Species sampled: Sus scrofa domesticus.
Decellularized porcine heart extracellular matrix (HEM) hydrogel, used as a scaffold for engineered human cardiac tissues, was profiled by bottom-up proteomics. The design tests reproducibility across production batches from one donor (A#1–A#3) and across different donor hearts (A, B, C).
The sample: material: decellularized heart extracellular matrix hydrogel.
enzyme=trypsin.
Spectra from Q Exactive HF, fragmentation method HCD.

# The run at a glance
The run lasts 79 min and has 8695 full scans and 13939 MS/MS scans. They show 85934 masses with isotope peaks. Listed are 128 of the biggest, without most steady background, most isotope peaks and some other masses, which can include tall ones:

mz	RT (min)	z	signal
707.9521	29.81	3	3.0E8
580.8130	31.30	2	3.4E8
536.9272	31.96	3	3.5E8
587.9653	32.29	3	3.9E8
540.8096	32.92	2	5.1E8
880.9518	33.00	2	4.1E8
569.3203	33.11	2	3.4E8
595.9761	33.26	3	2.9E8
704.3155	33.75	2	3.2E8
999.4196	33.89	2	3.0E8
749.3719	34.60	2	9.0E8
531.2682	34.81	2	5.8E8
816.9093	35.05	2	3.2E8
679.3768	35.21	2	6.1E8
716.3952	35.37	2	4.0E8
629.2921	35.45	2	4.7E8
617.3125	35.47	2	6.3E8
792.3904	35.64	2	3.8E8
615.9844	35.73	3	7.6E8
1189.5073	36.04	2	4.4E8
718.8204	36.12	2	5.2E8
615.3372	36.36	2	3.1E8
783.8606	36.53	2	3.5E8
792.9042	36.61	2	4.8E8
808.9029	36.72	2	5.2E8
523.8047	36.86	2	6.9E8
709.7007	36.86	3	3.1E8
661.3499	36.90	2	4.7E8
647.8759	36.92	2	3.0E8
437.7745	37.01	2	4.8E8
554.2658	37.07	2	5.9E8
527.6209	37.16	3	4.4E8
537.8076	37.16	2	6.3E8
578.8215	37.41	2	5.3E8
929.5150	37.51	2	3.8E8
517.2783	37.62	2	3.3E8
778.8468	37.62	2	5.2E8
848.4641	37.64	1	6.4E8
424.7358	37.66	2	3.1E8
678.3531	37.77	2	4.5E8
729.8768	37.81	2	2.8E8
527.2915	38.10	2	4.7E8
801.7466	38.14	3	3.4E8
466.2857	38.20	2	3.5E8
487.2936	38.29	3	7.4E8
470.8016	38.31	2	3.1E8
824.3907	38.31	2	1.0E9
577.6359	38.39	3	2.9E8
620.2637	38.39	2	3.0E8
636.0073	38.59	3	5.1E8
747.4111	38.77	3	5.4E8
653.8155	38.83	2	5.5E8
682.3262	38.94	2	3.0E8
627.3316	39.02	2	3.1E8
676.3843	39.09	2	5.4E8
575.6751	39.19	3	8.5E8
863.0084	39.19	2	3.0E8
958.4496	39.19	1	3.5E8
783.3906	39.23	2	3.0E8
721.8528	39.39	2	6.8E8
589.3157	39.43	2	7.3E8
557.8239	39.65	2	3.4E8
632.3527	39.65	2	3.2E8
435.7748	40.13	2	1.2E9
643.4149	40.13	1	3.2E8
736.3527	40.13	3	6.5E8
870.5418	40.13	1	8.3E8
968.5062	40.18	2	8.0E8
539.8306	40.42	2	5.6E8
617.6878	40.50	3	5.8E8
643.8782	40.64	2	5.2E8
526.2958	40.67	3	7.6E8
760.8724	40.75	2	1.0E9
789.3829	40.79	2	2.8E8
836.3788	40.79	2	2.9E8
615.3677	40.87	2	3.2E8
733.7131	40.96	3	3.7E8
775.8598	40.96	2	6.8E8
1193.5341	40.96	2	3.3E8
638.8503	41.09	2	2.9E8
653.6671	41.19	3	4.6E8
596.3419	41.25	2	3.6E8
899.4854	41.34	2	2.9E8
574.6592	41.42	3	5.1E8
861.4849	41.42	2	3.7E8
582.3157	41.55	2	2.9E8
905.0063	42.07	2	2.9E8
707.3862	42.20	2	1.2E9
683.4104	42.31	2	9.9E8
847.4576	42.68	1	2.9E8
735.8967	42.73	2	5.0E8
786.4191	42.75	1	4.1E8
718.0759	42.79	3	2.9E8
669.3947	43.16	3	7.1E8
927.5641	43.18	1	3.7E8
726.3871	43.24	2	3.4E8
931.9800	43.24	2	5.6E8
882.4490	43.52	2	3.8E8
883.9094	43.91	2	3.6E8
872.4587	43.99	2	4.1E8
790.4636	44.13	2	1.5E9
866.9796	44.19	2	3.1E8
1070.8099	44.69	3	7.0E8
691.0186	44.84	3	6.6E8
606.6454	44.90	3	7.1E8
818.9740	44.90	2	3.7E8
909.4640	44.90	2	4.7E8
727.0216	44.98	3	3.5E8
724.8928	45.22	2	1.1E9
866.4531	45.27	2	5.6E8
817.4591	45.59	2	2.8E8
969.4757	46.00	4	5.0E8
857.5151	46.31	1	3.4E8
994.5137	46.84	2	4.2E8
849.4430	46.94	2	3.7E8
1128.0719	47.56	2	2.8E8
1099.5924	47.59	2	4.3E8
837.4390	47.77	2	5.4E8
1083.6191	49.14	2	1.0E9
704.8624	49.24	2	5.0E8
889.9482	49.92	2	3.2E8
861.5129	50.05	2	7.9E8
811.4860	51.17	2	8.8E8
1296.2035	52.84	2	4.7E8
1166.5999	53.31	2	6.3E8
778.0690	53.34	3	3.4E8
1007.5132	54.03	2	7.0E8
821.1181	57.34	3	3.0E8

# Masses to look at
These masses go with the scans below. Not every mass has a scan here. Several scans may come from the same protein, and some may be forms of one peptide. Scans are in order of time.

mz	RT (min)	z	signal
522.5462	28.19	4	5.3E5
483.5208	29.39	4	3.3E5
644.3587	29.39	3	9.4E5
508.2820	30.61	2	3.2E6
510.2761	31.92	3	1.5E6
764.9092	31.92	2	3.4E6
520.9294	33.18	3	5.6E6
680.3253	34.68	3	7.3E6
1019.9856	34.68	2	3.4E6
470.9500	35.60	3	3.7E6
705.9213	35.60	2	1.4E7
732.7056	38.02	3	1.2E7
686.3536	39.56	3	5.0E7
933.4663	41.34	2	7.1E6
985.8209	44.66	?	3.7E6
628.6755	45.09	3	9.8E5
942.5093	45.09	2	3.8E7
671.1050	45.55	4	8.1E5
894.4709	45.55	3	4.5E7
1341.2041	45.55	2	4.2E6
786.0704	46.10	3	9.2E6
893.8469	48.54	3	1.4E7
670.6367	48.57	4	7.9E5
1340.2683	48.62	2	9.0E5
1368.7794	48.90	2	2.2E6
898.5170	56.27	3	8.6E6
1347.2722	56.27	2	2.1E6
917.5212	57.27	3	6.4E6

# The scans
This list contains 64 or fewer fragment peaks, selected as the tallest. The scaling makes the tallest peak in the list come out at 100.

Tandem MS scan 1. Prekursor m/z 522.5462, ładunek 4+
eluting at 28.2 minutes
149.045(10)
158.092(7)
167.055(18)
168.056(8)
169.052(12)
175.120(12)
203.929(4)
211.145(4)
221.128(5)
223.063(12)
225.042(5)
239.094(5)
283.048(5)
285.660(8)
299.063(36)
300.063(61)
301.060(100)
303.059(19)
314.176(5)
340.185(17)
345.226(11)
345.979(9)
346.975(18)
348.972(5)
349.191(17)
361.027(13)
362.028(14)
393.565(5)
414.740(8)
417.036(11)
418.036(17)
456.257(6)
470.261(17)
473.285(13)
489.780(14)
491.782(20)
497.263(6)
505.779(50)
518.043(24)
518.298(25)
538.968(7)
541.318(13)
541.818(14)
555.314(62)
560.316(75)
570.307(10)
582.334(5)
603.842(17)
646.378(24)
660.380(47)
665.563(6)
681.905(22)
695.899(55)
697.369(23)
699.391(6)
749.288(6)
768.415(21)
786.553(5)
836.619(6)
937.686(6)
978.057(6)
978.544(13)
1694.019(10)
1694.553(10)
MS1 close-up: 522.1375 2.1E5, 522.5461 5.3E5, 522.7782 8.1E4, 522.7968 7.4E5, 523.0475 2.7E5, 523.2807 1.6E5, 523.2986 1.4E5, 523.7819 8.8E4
Identified fragments:
158.092 y1-NH3
175.120 y1
211.145 internal-PL
285.660 b4^2
340.185 y6-H2O^2
345.226 y3
349.191 y6^2
456.257 y4-NH3
470.261 b7^2
473.285 y4
489.780 y9^2
497.263 b8-NH3^2
505.779 b8^2
518.043 prec-H2O^4
518.298 prec-H2O^4 isotope
538.968 b14^3
555.314 b9^2
560.316 y5
570.307 b4
603.842 b10^2
660.380 b11^2
695.899 b12^2
697.369 y6
768.415 y7
978.544 y9
Proposed peptides:
1. RRQEQIQAVPLAHSQAVR (confidence 99%)
Source protein: Plectin (A0A480MMV1)

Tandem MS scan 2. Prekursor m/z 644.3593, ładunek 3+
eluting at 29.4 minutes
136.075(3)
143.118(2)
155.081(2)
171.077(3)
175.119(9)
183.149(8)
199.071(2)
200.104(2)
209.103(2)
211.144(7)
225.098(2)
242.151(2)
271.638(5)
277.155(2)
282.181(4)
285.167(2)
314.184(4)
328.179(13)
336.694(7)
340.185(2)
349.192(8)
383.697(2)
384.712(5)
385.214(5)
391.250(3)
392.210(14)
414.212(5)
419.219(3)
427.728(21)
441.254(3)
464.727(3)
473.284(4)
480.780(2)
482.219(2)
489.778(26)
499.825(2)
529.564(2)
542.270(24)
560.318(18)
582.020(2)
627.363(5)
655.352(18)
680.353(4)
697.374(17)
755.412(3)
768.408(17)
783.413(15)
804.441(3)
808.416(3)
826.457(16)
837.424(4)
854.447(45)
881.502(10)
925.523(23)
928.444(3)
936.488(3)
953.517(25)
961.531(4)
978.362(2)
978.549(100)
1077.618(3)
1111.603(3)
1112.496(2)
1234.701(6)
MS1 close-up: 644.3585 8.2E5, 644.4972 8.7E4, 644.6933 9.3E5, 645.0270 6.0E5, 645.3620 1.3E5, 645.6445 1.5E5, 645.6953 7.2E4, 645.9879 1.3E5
Against scan 1, this peptide measures about 156.10 Da lighter. Recurring here: that scan's y1, y4, y5, y6, y6^2, y7, y9 and y9^2. Moved by the same mass, divided by the ion's charge: that scan's b4 to 414.212 (b3 here), b7^2 to 392.210 (b6^2 here), b8^2 to 427.728 (b7^2 here).
Identified fragments:
175.119 y1
183.149 internal-PL-CO
200.104 internal-QA
209.103 internal-AH
211.144 internal-PL
225.098 internal-HS
242.151 internal-QI
271.638 b4^2
282.181 internal-PLA
285.167 b2
328.179 b5^2
340.185 y6-H2O^2
349.192 y6^2
383.697 b6-NH3^2
384.712 y7^2
392.210 b6^2
414.212 b3
419.219 b7-NH3^2
427.728 b7^2
441.254 y8^2
473.284 y4
489.778 y9^2
542.270 b4
560.318 y5
655.352 b5
680.353 y6-NH3
697.374 y6
755.412 a6
768.408 y7
783.413 b6
826.457 a7
837.424 b7-NH3
854.447 b7
881.502 y8
925.523 a8
936.488 b8-NH3
953.517 b8
961.531 y9-NH3
978.549 y9
1077.618 y10
1234.701 b11
Proposed peptides:
1. RQEQIQAVPLAHSQAVR (confidence 99%)
Source protein: Plectin (A0A480MMV1)

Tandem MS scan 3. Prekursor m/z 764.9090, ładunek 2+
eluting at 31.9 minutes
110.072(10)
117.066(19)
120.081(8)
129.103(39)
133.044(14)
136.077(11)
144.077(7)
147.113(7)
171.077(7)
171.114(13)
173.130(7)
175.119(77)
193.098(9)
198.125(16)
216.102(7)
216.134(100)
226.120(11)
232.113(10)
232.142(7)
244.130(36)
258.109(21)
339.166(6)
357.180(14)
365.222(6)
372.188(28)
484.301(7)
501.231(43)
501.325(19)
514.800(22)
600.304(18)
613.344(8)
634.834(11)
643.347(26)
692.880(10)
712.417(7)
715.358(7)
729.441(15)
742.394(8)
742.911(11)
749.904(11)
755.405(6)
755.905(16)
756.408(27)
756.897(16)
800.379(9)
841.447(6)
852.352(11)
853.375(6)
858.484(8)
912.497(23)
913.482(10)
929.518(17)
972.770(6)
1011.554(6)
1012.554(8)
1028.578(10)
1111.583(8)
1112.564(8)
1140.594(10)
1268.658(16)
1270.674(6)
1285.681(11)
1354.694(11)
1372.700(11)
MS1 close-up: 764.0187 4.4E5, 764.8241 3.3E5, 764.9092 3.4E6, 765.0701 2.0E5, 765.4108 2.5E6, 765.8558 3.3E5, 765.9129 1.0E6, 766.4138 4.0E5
Identified fragments:
117.066 a1
171.114 internal-VA
175.119 y1
216.134 a2
226.120 b2-H2O
244.130 b2
258.109 internal-QE
339.166 internal-VQE-H2O
357.180 internal-VQE
365.222 y6^2
372.188 b3
484.301 y4-NH3
501.231 b4
501.325 y4
514.800 y9^2
600.304 b5
613.344 y5-NH3
634.834 y11-NH3^2
643.347 y11^2
692.880 y12^2
712.417 y6-NH3
729.441 y6
755.905 prec-H2O^2
756.408 prec-H2O^2 isotope
800.379 b7
841.447 y7-NH3
858.484 y7
912.497 y8-NH3
929.518 y8
1011.554 y9-NH3
1012.554 y9-NH3 isotope
1028.578 y9
1140.594 y10-NH3
1268.658 y11-NH3
1285.681 y11
1354.694 b12
Proposed peptides:
1. [Carbamidomethyl]-SVQEVAEVEAVRR (confidence 90%)
Source protein: Plectin (A0A480MMV1)

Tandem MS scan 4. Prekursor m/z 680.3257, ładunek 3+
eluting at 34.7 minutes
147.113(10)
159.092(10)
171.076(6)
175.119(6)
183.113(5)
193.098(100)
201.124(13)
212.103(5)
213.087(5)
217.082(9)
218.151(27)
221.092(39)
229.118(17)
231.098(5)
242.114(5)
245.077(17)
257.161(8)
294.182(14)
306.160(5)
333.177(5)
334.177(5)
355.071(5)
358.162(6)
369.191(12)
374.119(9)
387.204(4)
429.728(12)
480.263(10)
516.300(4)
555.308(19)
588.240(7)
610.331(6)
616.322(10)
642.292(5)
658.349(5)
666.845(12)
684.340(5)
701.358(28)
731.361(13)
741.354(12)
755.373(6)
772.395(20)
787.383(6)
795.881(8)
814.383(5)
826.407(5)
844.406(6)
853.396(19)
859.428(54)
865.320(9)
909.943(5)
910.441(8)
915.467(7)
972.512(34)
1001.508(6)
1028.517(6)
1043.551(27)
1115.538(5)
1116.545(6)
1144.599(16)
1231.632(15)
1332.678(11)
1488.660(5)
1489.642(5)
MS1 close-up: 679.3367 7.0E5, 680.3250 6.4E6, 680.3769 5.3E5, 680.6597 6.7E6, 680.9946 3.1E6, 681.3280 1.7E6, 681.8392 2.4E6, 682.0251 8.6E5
Identified fragments:
147.113 y1
193.098 a2
201.124 y2-NH3
213.087 internal-ET-H2O
217.082 internal-DE-CO
218.151 y2
221.092 b2
229.118 internal-LD
231.098 internal-ET
245.077 internal-DE
333.177 y3
334.177 b3
358.162 internal-LDE
369.191 internal-PRD
374.119 internal-DEE
616.322 y12^2
666.845 y13^2
701.358 y6
731.361 y14^2
755.373 y7-NH3
772.395 y7
787.383 b15-H2O^2
795.881 y15^2
853.396 y16^2
859.428 y8
909.943 y17^2
910.441 y17^2 isotope
972.512 y9
1043.551 y10
1144.599 y11
1231.632 y12
1332.678 y13
Proposed peptides:
1. GYLDEETSTALSAPRDDAK (confidence 99%)
Source protein: Plectin (A0A480MMV1)

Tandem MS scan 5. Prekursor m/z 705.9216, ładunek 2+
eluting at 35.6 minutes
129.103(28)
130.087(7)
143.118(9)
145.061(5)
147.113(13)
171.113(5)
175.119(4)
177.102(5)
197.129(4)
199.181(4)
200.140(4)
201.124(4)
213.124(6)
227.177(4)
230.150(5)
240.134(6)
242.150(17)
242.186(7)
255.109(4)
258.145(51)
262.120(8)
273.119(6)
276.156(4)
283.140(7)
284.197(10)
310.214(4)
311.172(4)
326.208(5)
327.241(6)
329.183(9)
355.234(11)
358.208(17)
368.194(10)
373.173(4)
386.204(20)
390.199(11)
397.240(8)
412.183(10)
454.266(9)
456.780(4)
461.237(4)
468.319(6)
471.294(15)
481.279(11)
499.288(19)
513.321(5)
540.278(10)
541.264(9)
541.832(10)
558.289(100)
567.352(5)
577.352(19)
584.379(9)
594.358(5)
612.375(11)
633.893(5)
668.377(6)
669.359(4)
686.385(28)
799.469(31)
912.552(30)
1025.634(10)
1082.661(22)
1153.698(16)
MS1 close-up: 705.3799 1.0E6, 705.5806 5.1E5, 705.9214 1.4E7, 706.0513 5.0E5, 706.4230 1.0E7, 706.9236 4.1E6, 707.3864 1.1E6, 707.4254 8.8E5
Identified fragments:
129.103 y1-H2O
130.087 y1-NH3
143.118 internal-GI-CO
145.061 b2
147.113 y1
171.113 internal-GI
199.181 internal-LL-CO
227.177 internal-LL
230.150 a3
240.134 b3-H2O
242.150 internal-GIA
242.186 internal-LK
258.145 b3
276.156 y2
283.140 internal-PAN
284.197 internal-GLL
311.172 b4-H2O
329.183 b4
355.234 internal-IAGL
358.208 a5
368.194 b5-H2O
373.173 y3-NH3
386.204 b5
390.199 y3
412.183 internal-PANE
456.780 y8^2
461.237 y4
471.294 a6
481.279 b6-H2O
499.288 b6
513.321 y9^2
540.278 y5-H2O
541.264 y5-NH3
541.832 y10^2
558.289 y5
577.352 y11^2
584.379 a7
594.358 b7-H2O
612.375 b7
633.893 y12^2
668.377 y6-H2O
669.359 y6-NH3
686.385 y6
799.469 y7
912.552 y8
1025.634 y9
1082.661 y10
1153.698 y11
Proposed peptides:
1. SGIAGLLLKPANEK (confidence 99%)
Source protein: Plectin (A0A480MMV1)

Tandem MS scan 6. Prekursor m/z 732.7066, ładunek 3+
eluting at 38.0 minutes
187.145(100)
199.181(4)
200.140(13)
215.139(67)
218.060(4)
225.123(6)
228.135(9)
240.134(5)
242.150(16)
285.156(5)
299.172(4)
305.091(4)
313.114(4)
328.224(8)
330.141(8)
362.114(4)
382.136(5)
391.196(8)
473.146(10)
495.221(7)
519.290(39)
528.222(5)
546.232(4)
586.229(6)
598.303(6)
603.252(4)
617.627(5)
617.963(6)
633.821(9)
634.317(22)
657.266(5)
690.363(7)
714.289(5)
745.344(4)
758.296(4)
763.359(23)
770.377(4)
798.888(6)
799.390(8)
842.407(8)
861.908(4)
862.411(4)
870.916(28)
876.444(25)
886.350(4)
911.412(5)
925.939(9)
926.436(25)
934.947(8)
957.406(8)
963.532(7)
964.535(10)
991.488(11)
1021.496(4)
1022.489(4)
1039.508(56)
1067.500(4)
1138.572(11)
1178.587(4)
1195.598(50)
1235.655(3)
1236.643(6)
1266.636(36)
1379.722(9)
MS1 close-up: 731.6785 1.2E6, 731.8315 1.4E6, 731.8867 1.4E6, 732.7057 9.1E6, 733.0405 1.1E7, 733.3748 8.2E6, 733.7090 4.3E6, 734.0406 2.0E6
Identified fragments:
187.145 a2
215.139 b2
218.060 internal-GC[Carbamidomethyl]
228.135 internal-AGV
242.150 internal-LQ
299.172 internal-LQG
305.091 internal-SGC[Carbamidomethyl]
328.224 b3
330.141 internal-QGSG
362.114 internal-GSGC[Carbamidomethyl]
391.196 internal-AGVY
519.290 y4
598.303 y10^2
633.821 y11^2
634.317 y5
690.363 y12^2
745.344 y6-H2O
763.359 y6
770.377 y13^2
798.888 y14^2
799.390 y14^2 isotope
842.407 y15^2
861.908 y16-H2O^2
862.411 y16-NH3^2
870.916 y16^2
876.444 y7
925.939 y17-H2O^2
926.436 y17-NH3^2
934.947 y17^2
991.488 y18^2
1021.496 y8-H2O
1022.489 y8-NH3
1039.508 y8
1138.572 y9
1195.598 y10
1266.636 y11
1379.722 y12
Proposed peptides:
1. TLLQGSGC[Carbamidomethyl]LAGVYLEDSREK (confidence 99%)
Source protein: Plectin (A0A480MMV1)

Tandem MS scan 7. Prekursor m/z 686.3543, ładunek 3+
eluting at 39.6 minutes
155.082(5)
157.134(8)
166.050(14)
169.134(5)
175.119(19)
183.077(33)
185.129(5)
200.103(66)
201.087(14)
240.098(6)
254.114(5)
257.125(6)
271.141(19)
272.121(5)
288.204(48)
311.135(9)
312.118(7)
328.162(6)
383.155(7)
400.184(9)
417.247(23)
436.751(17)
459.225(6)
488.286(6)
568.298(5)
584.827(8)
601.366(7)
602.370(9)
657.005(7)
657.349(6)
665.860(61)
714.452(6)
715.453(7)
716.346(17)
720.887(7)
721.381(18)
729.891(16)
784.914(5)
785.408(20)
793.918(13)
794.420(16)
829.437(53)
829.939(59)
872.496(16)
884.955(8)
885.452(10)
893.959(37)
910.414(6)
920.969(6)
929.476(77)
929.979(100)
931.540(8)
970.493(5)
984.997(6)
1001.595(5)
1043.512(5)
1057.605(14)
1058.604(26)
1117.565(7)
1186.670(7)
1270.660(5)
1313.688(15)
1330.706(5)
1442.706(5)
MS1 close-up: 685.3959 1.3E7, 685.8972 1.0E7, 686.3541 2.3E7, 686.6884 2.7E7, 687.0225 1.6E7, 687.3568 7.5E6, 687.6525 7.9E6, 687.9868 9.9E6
Identified fragments:
157.134 internal-AL-CO
175.119 y1
183.077 b2-NH3
185.129 internal-AL
200.103 b2
201.087 internal-AE
254.114 b3-NH3
257.125 internal-QQ
271.141 b3
288.204 y2
328.162 internal-AQQ
383.155 b4-NH3
400.184 b4
417.247 y3
436.751 y7^2
459.225 internal-PVFD
657.349 y11-NH3^2
665.860 y11^2
720.887 y12-H2O^2
721.381 y12-NH3^2
729.891 y12^2
784.914 y13-H2O^2
785.408 y13-NH3^2
793.918 y13^2
794.420 y13^2 isotope
829.437 y14^2
829.939 y14^2 isotope
872.496 y7
884.955 y15-H2O^2
885.452 y15-NH3^2
893.959 y15^2
920.969 y16-NH3^2
929.476 y16^2
929.979 y16^2 isotope
970.493 y8-NH3
984.997 y17-NH3^2
1117.565 y9-NH3
1313.688 y11-NH3
1330.706 y11
Proposed peptides:
1. AQAEAQQPVFDALRDELR (confidence 99%)
Source protein: Plectin (A0A480MMV1)

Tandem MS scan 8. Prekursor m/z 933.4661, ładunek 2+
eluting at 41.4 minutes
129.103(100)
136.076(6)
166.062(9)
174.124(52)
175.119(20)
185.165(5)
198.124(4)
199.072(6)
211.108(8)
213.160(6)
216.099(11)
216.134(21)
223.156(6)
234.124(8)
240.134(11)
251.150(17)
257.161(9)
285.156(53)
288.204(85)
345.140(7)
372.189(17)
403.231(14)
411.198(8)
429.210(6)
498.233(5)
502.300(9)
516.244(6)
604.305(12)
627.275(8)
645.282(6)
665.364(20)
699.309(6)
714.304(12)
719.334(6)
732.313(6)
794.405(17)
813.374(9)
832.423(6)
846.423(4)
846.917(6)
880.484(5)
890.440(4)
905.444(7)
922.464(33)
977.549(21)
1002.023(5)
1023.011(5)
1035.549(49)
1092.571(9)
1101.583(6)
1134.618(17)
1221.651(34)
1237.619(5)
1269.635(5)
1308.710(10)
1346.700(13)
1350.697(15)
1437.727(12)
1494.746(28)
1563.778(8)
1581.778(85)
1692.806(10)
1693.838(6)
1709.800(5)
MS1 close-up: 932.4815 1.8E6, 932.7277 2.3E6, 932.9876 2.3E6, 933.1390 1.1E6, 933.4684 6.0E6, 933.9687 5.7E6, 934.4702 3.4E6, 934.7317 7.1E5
Identified fragments:
129.103 a1
136.076 imm. Y
175.119 y1
185.165 internal-VI-CO
213.160 internal-VI
216.099 internal-QS
257.161 a2
285.156 b2
288.204 y2
372.189 b3
403.231 y3
411.198 b4-H2O
429.210 b4
498.233 b5-H2O
502.300 y4
516.244 b5
627.275 b6-H2O
645.282 b6
665.364 y5
714.304 b7-H2O
732.313 b7
794.405 y6
813.374 b8-H2O
846.423 y15-H2O^2
846.917 y15-NH3^2
905.444 y7-NH3
922.464 y7
1035.549 y8
1134.618 y9
1221.651 y10
1350.697 y11
1437.727 y12
1494.746 y13
1563.778 y14-H2O
1581.778 y14
1692.806 y15-NH3
Proposed peptides:
1. [Carbamidomethyl]-VQSGSESVIQEYVDLR (confidence 65%)
Source protein: Plectin (A0A480MMV1), if the peptide is right

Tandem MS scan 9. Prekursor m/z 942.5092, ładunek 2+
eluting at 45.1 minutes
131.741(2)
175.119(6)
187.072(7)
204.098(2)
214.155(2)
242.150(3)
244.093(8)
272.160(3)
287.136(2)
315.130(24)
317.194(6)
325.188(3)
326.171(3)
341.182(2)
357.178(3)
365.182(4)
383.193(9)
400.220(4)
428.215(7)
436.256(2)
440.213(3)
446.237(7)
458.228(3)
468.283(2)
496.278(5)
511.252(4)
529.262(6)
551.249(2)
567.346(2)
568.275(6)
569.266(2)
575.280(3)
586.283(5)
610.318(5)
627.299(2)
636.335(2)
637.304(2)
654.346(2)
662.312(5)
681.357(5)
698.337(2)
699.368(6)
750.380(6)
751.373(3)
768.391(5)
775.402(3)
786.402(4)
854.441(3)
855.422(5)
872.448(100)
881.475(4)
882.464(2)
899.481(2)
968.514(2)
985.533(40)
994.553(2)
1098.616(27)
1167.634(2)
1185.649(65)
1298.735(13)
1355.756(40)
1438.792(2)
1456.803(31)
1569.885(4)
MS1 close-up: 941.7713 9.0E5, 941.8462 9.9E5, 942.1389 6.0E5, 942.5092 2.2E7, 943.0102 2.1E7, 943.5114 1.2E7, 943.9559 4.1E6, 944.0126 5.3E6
Identified fragments:
175.119 y1
187.072 b2
214.155 internal-QL-CO
242.150 internal-QL
244.093 internal-DQ
272.160 internal-LTG
287.136 a3
315.130 b3
317.194 y3
357.178 internal-DQL
400.220 a4
428.215 b4
446.237 y4
458.228 internal-DQLT
511.252 b5-H2O
529.262 b5
568.275 b6-H2O
575.280 y5
586.283 b6
627.299 internal-PLSEEA
662.312 y6
681.357 b7-H2O
699.368 b7
768.391 b8-H2O
775.402 y7
786.402 b8
854.441 y8-H2O
855.422 y8-NH3
872.448 y8
881.475 b9-H2O
882.464 b9-NH3
899.481 b9
968.514 y9-NH3
985.533 y9
994.553 b10-H2O
1098.616 y10
1167.634 y11-H2O
1185.649 y11
1298.735 y12
1355.756 y13
1438.792 b14
1456.803 y14
1569.885 y15
Proposed peptides:
1. ADQLTGLSLLPLSEEAAR (confidence 99%)
Source protein: Plectin (A0A480MMV1)

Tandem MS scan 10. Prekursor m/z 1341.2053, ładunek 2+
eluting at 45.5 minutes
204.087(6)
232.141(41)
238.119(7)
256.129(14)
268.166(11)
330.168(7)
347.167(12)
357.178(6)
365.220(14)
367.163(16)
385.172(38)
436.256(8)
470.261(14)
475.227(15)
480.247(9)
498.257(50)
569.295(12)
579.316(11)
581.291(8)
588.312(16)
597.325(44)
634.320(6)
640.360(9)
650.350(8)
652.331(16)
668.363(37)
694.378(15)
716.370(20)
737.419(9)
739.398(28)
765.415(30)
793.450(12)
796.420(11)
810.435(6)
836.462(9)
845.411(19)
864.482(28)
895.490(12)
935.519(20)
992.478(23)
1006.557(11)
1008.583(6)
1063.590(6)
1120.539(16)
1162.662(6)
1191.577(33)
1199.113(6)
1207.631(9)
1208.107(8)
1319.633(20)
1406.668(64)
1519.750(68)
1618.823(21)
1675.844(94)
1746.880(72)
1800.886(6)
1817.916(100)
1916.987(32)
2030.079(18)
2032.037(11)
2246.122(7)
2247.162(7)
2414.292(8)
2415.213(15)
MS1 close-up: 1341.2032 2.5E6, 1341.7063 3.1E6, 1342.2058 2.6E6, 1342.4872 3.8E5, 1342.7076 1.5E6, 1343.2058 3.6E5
Identified fragments:
232.141 y2
238.119 internal-PAS-H2O
256.129 internal-PAS
268.166 b3
330.168 internal-SEL
347.167 y3
357.178 internal-LQD
365.220 b4
385.172 internal-PASE
436.256 b5
475.227 y4
498.257 internal-PASEL
581.291 internal-PVPASE
588.312 y5
597.325 internal-PASELV
634.320 b7-H2O
652.331 b7
716.370 y6
737.419 a8
765.415 b8
845.411 y7
864.482 b9
935.519 b10
992.478 y8
1006.557 b11
1120.539 y9
1191.577 y10
1199.113 y23-NH3^2
1207.631 y23^2
1319.633 y11
1406.668 y12
1519.750 y13
1618.823 y14
1675.844 y15
1746.880 y16
1800.886 y17-NH3
1817.916 y17
1916.987 y18
2030.079 y19
Proposed peptides:
1. APVPASELVAAGVLSQAQFEQLQDGR (confidence 99%)
Source protein: Plectin (A0A480MMV1)

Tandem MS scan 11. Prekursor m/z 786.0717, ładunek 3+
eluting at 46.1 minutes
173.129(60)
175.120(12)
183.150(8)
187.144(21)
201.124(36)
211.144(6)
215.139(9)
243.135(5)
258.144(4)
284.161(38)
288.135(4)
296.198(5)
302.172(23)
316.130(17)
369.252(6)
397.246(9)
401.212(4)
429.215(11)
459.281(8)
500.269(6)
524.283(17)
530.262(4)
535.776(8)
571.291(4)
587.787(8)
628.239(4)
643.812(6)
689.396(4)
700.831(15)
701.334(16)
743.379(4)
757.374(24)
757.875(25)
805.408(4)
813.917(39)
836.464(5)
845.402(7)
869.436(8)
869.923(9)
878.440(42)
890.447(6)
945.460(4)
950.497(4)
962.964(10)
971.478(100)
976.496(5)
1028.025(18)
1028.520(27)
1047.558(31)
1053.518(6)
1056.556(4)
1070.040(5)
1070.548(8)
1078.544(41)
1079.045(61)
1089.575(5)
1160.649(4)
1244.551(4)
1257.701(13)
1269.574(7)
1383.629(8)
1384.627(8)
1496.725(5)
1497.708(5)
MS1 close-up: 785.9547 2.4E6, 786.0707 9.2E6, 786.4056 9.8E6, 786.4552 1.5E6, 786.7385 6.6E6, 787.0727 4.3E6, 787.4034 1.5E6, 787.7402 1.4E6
Identified fragments:
173.129 a2
175.120 y1
187.144 internal-TI-CO
201.124 b2
215.139 internal-TI
243.135 internal-EL
284.161 b3-H2O
288.135 internal-WE-CO
302.172 b3
316.130 internal-WE
397.246 b4-H2O
429.215 internal-IWE
459.281 y3
530.262 internal-TIWE
535.776 y8^2
571.291 y4-NH3
643.812 y10^2
700.831 y11^2
701.334 y11^2 isotope
743.379 y6-NH3
757.374 y12^2
757.875 y12^2 isotope
805.408 y13-NH3^2
813.917 y13^2
869.436 y14-H2O^2
869.923 y14-NH3^2
878.440 y14^2
890.447 y7-NH3
962.964 y15-NH3^2
971.478 y15^2
1028.025 y16^2
1028.520 y16^2 isotope
1053.518 y8-NH3
1070.040 y17-NH3^2
1070.548 y8
1078.544 y17^2
1079.045 y17^2 isotope
1383.629 y11-NH3
1384.627 y11-NH3 isotope
1496.725 y12-NH3
Proposed peptides:
1. TVTIWELINSEYFTAEQRR (confidence 99%)
Source protein: Plectin (A0A480MMV1)

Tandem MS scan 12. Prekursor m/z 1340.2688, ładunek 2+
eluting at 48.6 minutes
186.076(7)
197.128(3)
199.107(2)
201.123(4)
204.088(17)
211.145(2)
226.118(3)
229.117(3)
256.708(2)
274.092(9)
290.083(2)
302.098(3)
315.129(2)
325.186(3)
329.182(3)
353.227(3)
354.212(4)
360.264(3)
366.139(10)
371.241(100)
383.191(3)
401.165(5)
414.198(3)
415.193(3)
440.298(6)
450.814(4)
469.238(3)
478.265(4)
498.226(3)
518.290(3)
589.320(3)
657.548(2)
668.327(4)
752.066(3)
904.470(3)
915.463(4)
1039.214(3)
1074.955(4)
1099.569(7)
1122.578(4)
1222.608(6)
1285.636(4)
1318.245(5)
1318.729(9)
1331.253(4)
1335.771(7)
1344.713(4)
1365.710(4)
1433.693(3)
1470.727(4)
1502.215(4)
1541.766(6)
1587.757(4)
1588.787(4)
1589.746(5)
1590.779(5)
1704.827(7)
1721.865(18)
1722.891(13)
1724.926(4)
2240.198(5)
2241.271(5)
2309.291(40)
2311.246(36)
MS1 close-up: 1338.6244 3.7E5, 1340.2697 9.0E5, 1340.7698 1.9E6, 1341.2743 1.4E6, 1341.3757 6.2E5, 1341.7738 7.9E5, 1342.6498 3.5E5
Identified fragments:
353.227 y3-H2O
354.212 y3-NH3
371.241 y3
440.298 b4
469.238 y4-NH3
1331.253 prec-H2O^2
1344.713 y13
2309.291 b23
Proposed peptides:
1. GLLRPSTAALLLEAQAATGFLVDPVR (confidence 60%)
Source protein: Plectin (A0A480MMV1), if the peptide is right

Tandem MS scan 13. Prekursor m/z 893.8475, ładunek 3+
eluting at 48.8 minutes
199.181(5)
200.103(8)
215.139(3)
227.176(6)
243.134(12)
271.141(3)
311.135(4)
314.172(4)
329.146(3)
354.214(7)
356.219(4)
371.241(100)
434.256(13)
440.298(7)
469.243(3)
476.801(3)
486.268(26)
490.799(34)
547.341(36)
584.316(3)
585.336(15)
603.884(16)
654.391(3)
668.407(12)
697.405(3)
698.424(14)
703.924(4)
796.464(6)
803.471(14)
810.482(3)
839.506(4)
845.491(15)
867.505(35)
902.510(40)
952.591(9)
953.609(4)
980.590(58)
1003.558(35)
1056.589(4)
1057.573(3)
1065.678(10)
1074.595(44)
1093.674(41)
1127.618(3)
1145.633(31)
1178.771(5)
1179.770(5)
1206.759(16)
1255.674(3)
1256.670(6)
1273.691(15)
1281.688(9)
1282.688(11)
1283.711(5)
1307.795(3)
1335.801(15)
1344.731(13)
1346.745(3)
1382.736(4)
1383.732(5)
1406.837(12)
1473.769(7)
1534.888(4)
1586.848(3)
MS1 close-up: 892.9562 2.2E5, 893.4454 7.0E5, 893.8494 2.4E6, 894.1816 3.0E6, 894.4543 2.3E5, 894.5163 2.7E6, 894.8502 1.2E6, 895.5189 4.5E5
Identified fragments:
199.181 internal-LL-CO
200.103 internal-AQ
215.139 internal-LE-CO
227.176 internal-LL
243.134 internal-LE
271.141 internal-AQA
311.135 internal-EAQ-H2O
314.172 internal-LEA
329.146 internal-EAQ
354.214 y3-NH3
356.219 internal-LLE
371.241 y3
434.256 b9^2
440.298 b4
469.243 y4-NH3
486.268 y4
490.799 b10^2
547.341 b11^2
585.336 y5
603.884 b12^2
668.407 b13^2
698.424 y6
703.924 b14^2
796.464 b8
803.471 b16^2
839.506 a9
845.491 y7
867.505 b9
902.510 y8
952.591 a10
980.590 b10
1003.558 y9
1056.589 y10-H2O
1057.573 y10-NH3
1065.678 a11
1074.595 y10
1093.674 b11
1127.618 y11-H2O
1145.633 y11
1206.759 b12
1255.674 y12-H2O
1256.670 y12-NH3
1273.691 y12
1335.801 b13
1344.731 y13
1406.837 b14
1473.769 y14
1534.888 b15
1586.848 y15
Proposed peptides:
1. GLLRPSTAALLLEAQAATGFLVDPVR (confidence 99%)
Source protein: Plectin (A0A480MMV1)

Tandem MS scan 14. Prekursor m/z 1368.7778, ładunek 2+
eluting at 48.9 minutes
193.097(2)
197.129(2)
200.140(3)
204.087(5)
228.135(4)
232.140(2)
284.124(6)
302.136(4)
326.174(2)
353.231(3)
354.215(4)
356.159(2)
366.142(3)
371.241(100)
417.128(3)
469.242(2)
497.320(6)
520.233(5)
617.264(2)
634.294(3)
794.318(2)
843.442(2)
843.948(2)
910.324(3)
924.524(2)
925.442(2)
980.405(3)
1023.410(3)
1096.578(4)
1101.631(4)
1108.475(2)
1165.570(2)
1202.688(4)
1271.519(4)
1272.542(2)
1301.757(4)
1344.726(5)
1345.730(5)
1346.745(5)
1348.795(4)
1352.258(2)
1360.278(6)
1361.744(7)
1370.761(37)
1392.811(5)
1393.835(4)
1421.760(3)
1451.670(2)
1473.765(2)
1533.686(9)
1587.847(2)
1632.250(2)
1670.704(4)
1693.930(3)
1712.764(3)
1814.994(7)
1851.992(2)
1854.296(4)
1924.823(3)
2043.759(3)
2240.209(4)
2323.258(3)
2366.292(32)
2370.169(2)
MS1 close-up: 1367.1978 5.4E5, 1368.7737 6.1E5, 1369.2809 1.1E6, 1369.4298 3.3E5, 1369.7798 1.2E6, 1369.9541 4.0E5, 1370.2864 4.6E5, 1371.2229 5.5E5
Identified fragments:
197.129 internal-PV
200.140 a2
228.135 b2
353.231 y3-H2O
354.215 y3-NH3
371.241 y3
469.242 y4-NH3
497.320 b4
924.524 b9
1344.726 y13
1345.730 y13 isotope
1346.745 y13 2nd isotope
1360.278 prec-NH3^2
1392.811 b13
1473.765 y14
2240.209 y22
2366.292 b23
Proposed peptides:
1. [Carbamidomethyl]-GLLRPSTAALLLEAQAATGFLVDPVR (confidence 40%)
Source protein: Plectin (A0A480MMV1), if the peptide is right

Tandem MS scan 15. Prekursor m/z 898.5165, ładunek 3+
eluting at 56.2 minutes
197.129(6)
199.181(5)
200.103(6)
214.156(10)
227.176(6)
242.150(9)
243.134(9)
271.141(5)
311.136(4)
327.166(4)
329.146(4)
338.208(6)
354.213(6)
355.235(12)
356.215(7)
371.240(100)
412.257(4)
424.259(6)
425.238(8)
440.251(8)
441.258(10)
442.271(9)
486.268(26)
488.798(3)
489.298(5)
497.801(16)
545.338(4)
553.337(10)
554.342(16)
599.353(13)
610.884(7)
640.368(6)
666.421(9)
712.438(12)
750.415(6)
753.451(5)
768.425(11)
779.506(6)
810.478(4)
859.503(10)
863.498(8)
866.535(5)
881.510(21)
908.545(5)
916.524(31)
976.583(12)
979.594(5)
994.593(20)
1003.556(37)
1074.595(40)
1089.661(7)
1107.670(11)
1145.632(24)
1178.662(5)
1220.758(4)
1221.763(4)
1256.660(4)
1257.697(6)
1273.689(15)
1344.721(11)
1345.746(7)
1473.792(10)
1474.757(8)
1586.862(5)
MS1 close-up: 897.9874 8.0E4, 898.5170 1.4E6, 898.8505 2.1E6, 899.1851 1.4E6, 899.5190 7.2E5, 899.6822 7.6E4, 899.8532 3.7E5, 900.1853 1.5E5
Identified fragments:
197.129 internal-PV
199.181 internal-LL-CO
200.103 internal-AQ
214.156 a2
227.176 internal-LL
242.150 b2
243.134 internal-LE
271.141 internal-AQA
311.136 internal-EAQ-H2O
327.166 internal-PGTA
329.146 internal-EAQ
338.208 b3-NH3
354.213 y3-NH3
355.235 b3
356.215 internal-LLE
371.240 y3
424.259 b4-H2O
425.238 b4-NH3
440.251 internal-PGTAL
442.271 b4
486.268 y4
553.337 internal-PGTALI
599.353 y5
712.438 y6
750.415 b8-H2O
768.425 b8
859.503 y7
863.498 b9-H2O
881.510 b9
916.524 y8
976.583 b10-H2O
994.593 b10
1003.556 y9
1074.595 y10
1089.661 b11-H2O
1107.670 b11
1145.632 y11
1220.758 b12
1221.763 b12 isotope
1256.660 y12-NH3
1273.689 y12
1344.721 y13
1586.862 y15
Proposed peptides:
1. QLLSPGTALILLEAQAASGFLLDPVR (confidence 99%)
Source protein: Plectin (A0A480MMV1)

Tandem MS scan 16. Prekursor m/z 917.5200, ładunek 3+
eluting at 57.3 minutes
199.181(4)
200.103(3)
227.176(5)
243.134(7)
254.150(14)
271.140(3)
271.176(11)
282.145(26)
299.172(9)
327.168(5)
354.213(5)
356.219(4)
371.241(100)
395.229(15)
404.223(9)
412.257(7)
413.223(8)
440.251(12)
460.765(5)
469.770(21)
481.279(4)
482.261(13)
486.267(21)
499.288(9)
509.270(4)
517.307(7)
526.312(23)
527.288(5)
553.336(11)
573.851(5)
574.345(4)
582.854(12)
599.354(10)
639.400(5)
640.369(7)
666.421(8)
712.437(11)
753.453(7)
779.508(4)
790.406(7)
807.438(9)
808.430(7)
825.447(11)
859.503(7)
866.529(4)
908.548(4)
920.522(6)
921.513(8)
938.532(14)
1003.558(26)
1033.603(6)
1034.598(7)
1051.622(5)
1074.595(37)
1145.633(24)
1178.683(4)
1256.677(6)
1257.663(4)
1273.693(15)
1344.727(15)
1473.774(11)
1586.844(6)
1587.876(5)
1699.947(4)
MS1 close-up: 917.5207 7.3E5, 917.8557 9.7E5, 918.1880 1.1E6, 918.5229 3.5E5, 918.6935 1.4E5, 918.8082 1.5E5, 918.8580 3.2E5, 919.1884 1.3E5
Identified fragments:
199.181 internal-LL-CO
200.103 internal-AQ
227.176 internal-LL
243.134 internal-LE
271.140 internal-AQA
271.176 a2
282.145 b2-NH3
299.172 b2
327.168 internal-PGTA
354.213 y3-NH3
356.219 internal-LLE
371.241 y3
395.229 b3-NH3
412.257 b3
440.251 internal-PGTAL
481.279 b4-H2O
482.261 b4-NH3
486.267 y4
499.288 b4
553.336 internal-PGTALI
599.354 y5
712.437 y6
807.438 b8-H2O
825.447 b8
859.503 y7
920.522 b9-H2O
921.513 b9-NH3
938.532 b9
1003.558 y9
1033.603 b10-H2O
1034.598 b10-NH3
1051.622 b10
1074.595 y10
1145.633 y11
1273.693 y12
1344.727 y13
1473.774 y14
1586.844 y15
1699.947 y16
Proposed peptides:
1. [Carbamidomethyl]-QLLSPGTALILLEAQAASGFLLDPVR (confidence 30%)
Source protein: Plectin (A0A480MMV1), if the peptide is right

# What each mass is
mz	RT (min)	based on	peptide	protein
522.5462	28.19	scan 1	RRQEQIQAVPLAHSQAVR	Plectin (A0A480MMV1)
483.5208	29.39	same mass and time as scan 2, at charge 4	RQEQIQAVPLAHSQAVR	Plectin (A0A480MMV1)
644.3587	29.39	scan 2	RQEQIQAVPLAHSQAVR	Plectin (A0A480MMV1)
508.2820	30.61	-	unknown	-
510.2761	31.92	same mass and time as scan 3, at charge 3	[Carbamidomethyl]-SVQEVAEVEAVRR	Plectin (A0A480MMV1)
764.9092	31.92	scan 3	[Carbamidomethyl]-SVQEVAEVEAVRR	Plectin (A0A480MMV1)
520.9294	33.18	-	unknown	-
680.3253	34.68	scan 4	GYLDEETSTALSAPRDDAK	Plectin (A0A480MMV1)
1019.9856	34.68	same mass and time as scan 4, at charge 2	GYLDEETSTALSAPRDDAK	Plectin (A0A480MMV1)
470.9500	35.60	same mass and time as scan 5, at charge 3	SGIAGLLLKPANEK	Plectin (A0A480MMV1)
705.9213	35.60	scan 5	SGIAGLLLKPANEK	Plectin (A0A480MMV1)
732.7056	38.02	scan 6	TLLQGSGC[Carbamidomethyl]LAGVYLEDSREK	Plectin (A0A480MMV1)
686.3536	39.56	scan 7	AQAEAQQPVFDALRDELR	Plectin (A0A480MMV1)
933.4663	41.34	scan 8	[Carbamidomethyl]-VQSGSESVIQEYVDLR (uncertain)	Plectin (A0A480MMV1), if the peptide is right
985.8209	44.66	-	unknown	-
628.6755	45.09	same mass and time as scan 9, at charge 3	ADQLTGLSLLPLSEEAAR	Plectin (A0A480MMV1)
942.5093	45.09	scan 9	ADQLTGLSLLPLSEEAAR	Plectin (A0A480MMV1)
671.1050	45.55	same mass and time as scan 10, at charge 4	APVPASELVAAGVLSQAQFEQLQDGR	Plectin (A0A480MMV1)
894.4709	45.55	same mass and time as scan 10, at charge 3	APVPASELVAAGVLSQAQFEQLQDGR	Plectin (A0A480MMV1)
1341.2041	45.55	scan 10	APVPASELVAAGVLSQAQFEQLQDGR	Plectin (A0A480MMV1)
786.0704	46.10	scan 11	TVTIWELINSEYFTAEQRR	Plectin (A0A480MMV1)
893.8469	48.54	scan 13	GLLRPSTAALLLEAQAATGFLVDPVR	Plectin (A0A480MMV1)
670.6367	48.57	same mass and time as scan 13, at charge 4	GLLRPSTAALLLEAQAATGFLVDPVR	Plectin (A0A480MMV1)
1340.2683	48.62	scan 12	GLLRPSTAALLLEAQAATGFLVDPVR (uncertain)	Plectin (A0A480MMV1), if the peptide is right
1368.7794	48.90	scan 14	[Carbamidomethyl]-GLLRPSTAALLLEAQAATGFLVDPVR (only a guess)	Plectin (A0A480MMV1), if the peptide is right
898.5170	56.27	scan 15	QLLSPGTALILLEAQAASGFLLDPVR	Plectin (A0A480MMV1)
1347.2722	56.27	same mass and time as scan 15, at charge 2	QLLSPGTALILLEAQAASGFLLDPVR	Plectin (A0A480MMV1)
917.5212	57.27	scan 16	[Carbamidomethyl]-QLLSPGTALILLEAQAASGFLLDPVR (only a guess)	Plectin (A0A480MMV1), if the peptide is right

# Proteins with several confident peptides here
- Scans 1, 2, 3, 4, 5, 6, 7, 9, 10, 11, 13 and 15: 12 peptides of Plectin (A0A480MMV1). These scans cover residues 1148-1165, 1239-1256, 2707-2720, 2730-2755, 2932-2950, 3017-3029, 3172-3190, 3212-3229, 3321-3346, 3360-3379 and 3389-3414 of its 4558 residues. Scans 8, 12, 14 and 16 may belong here too.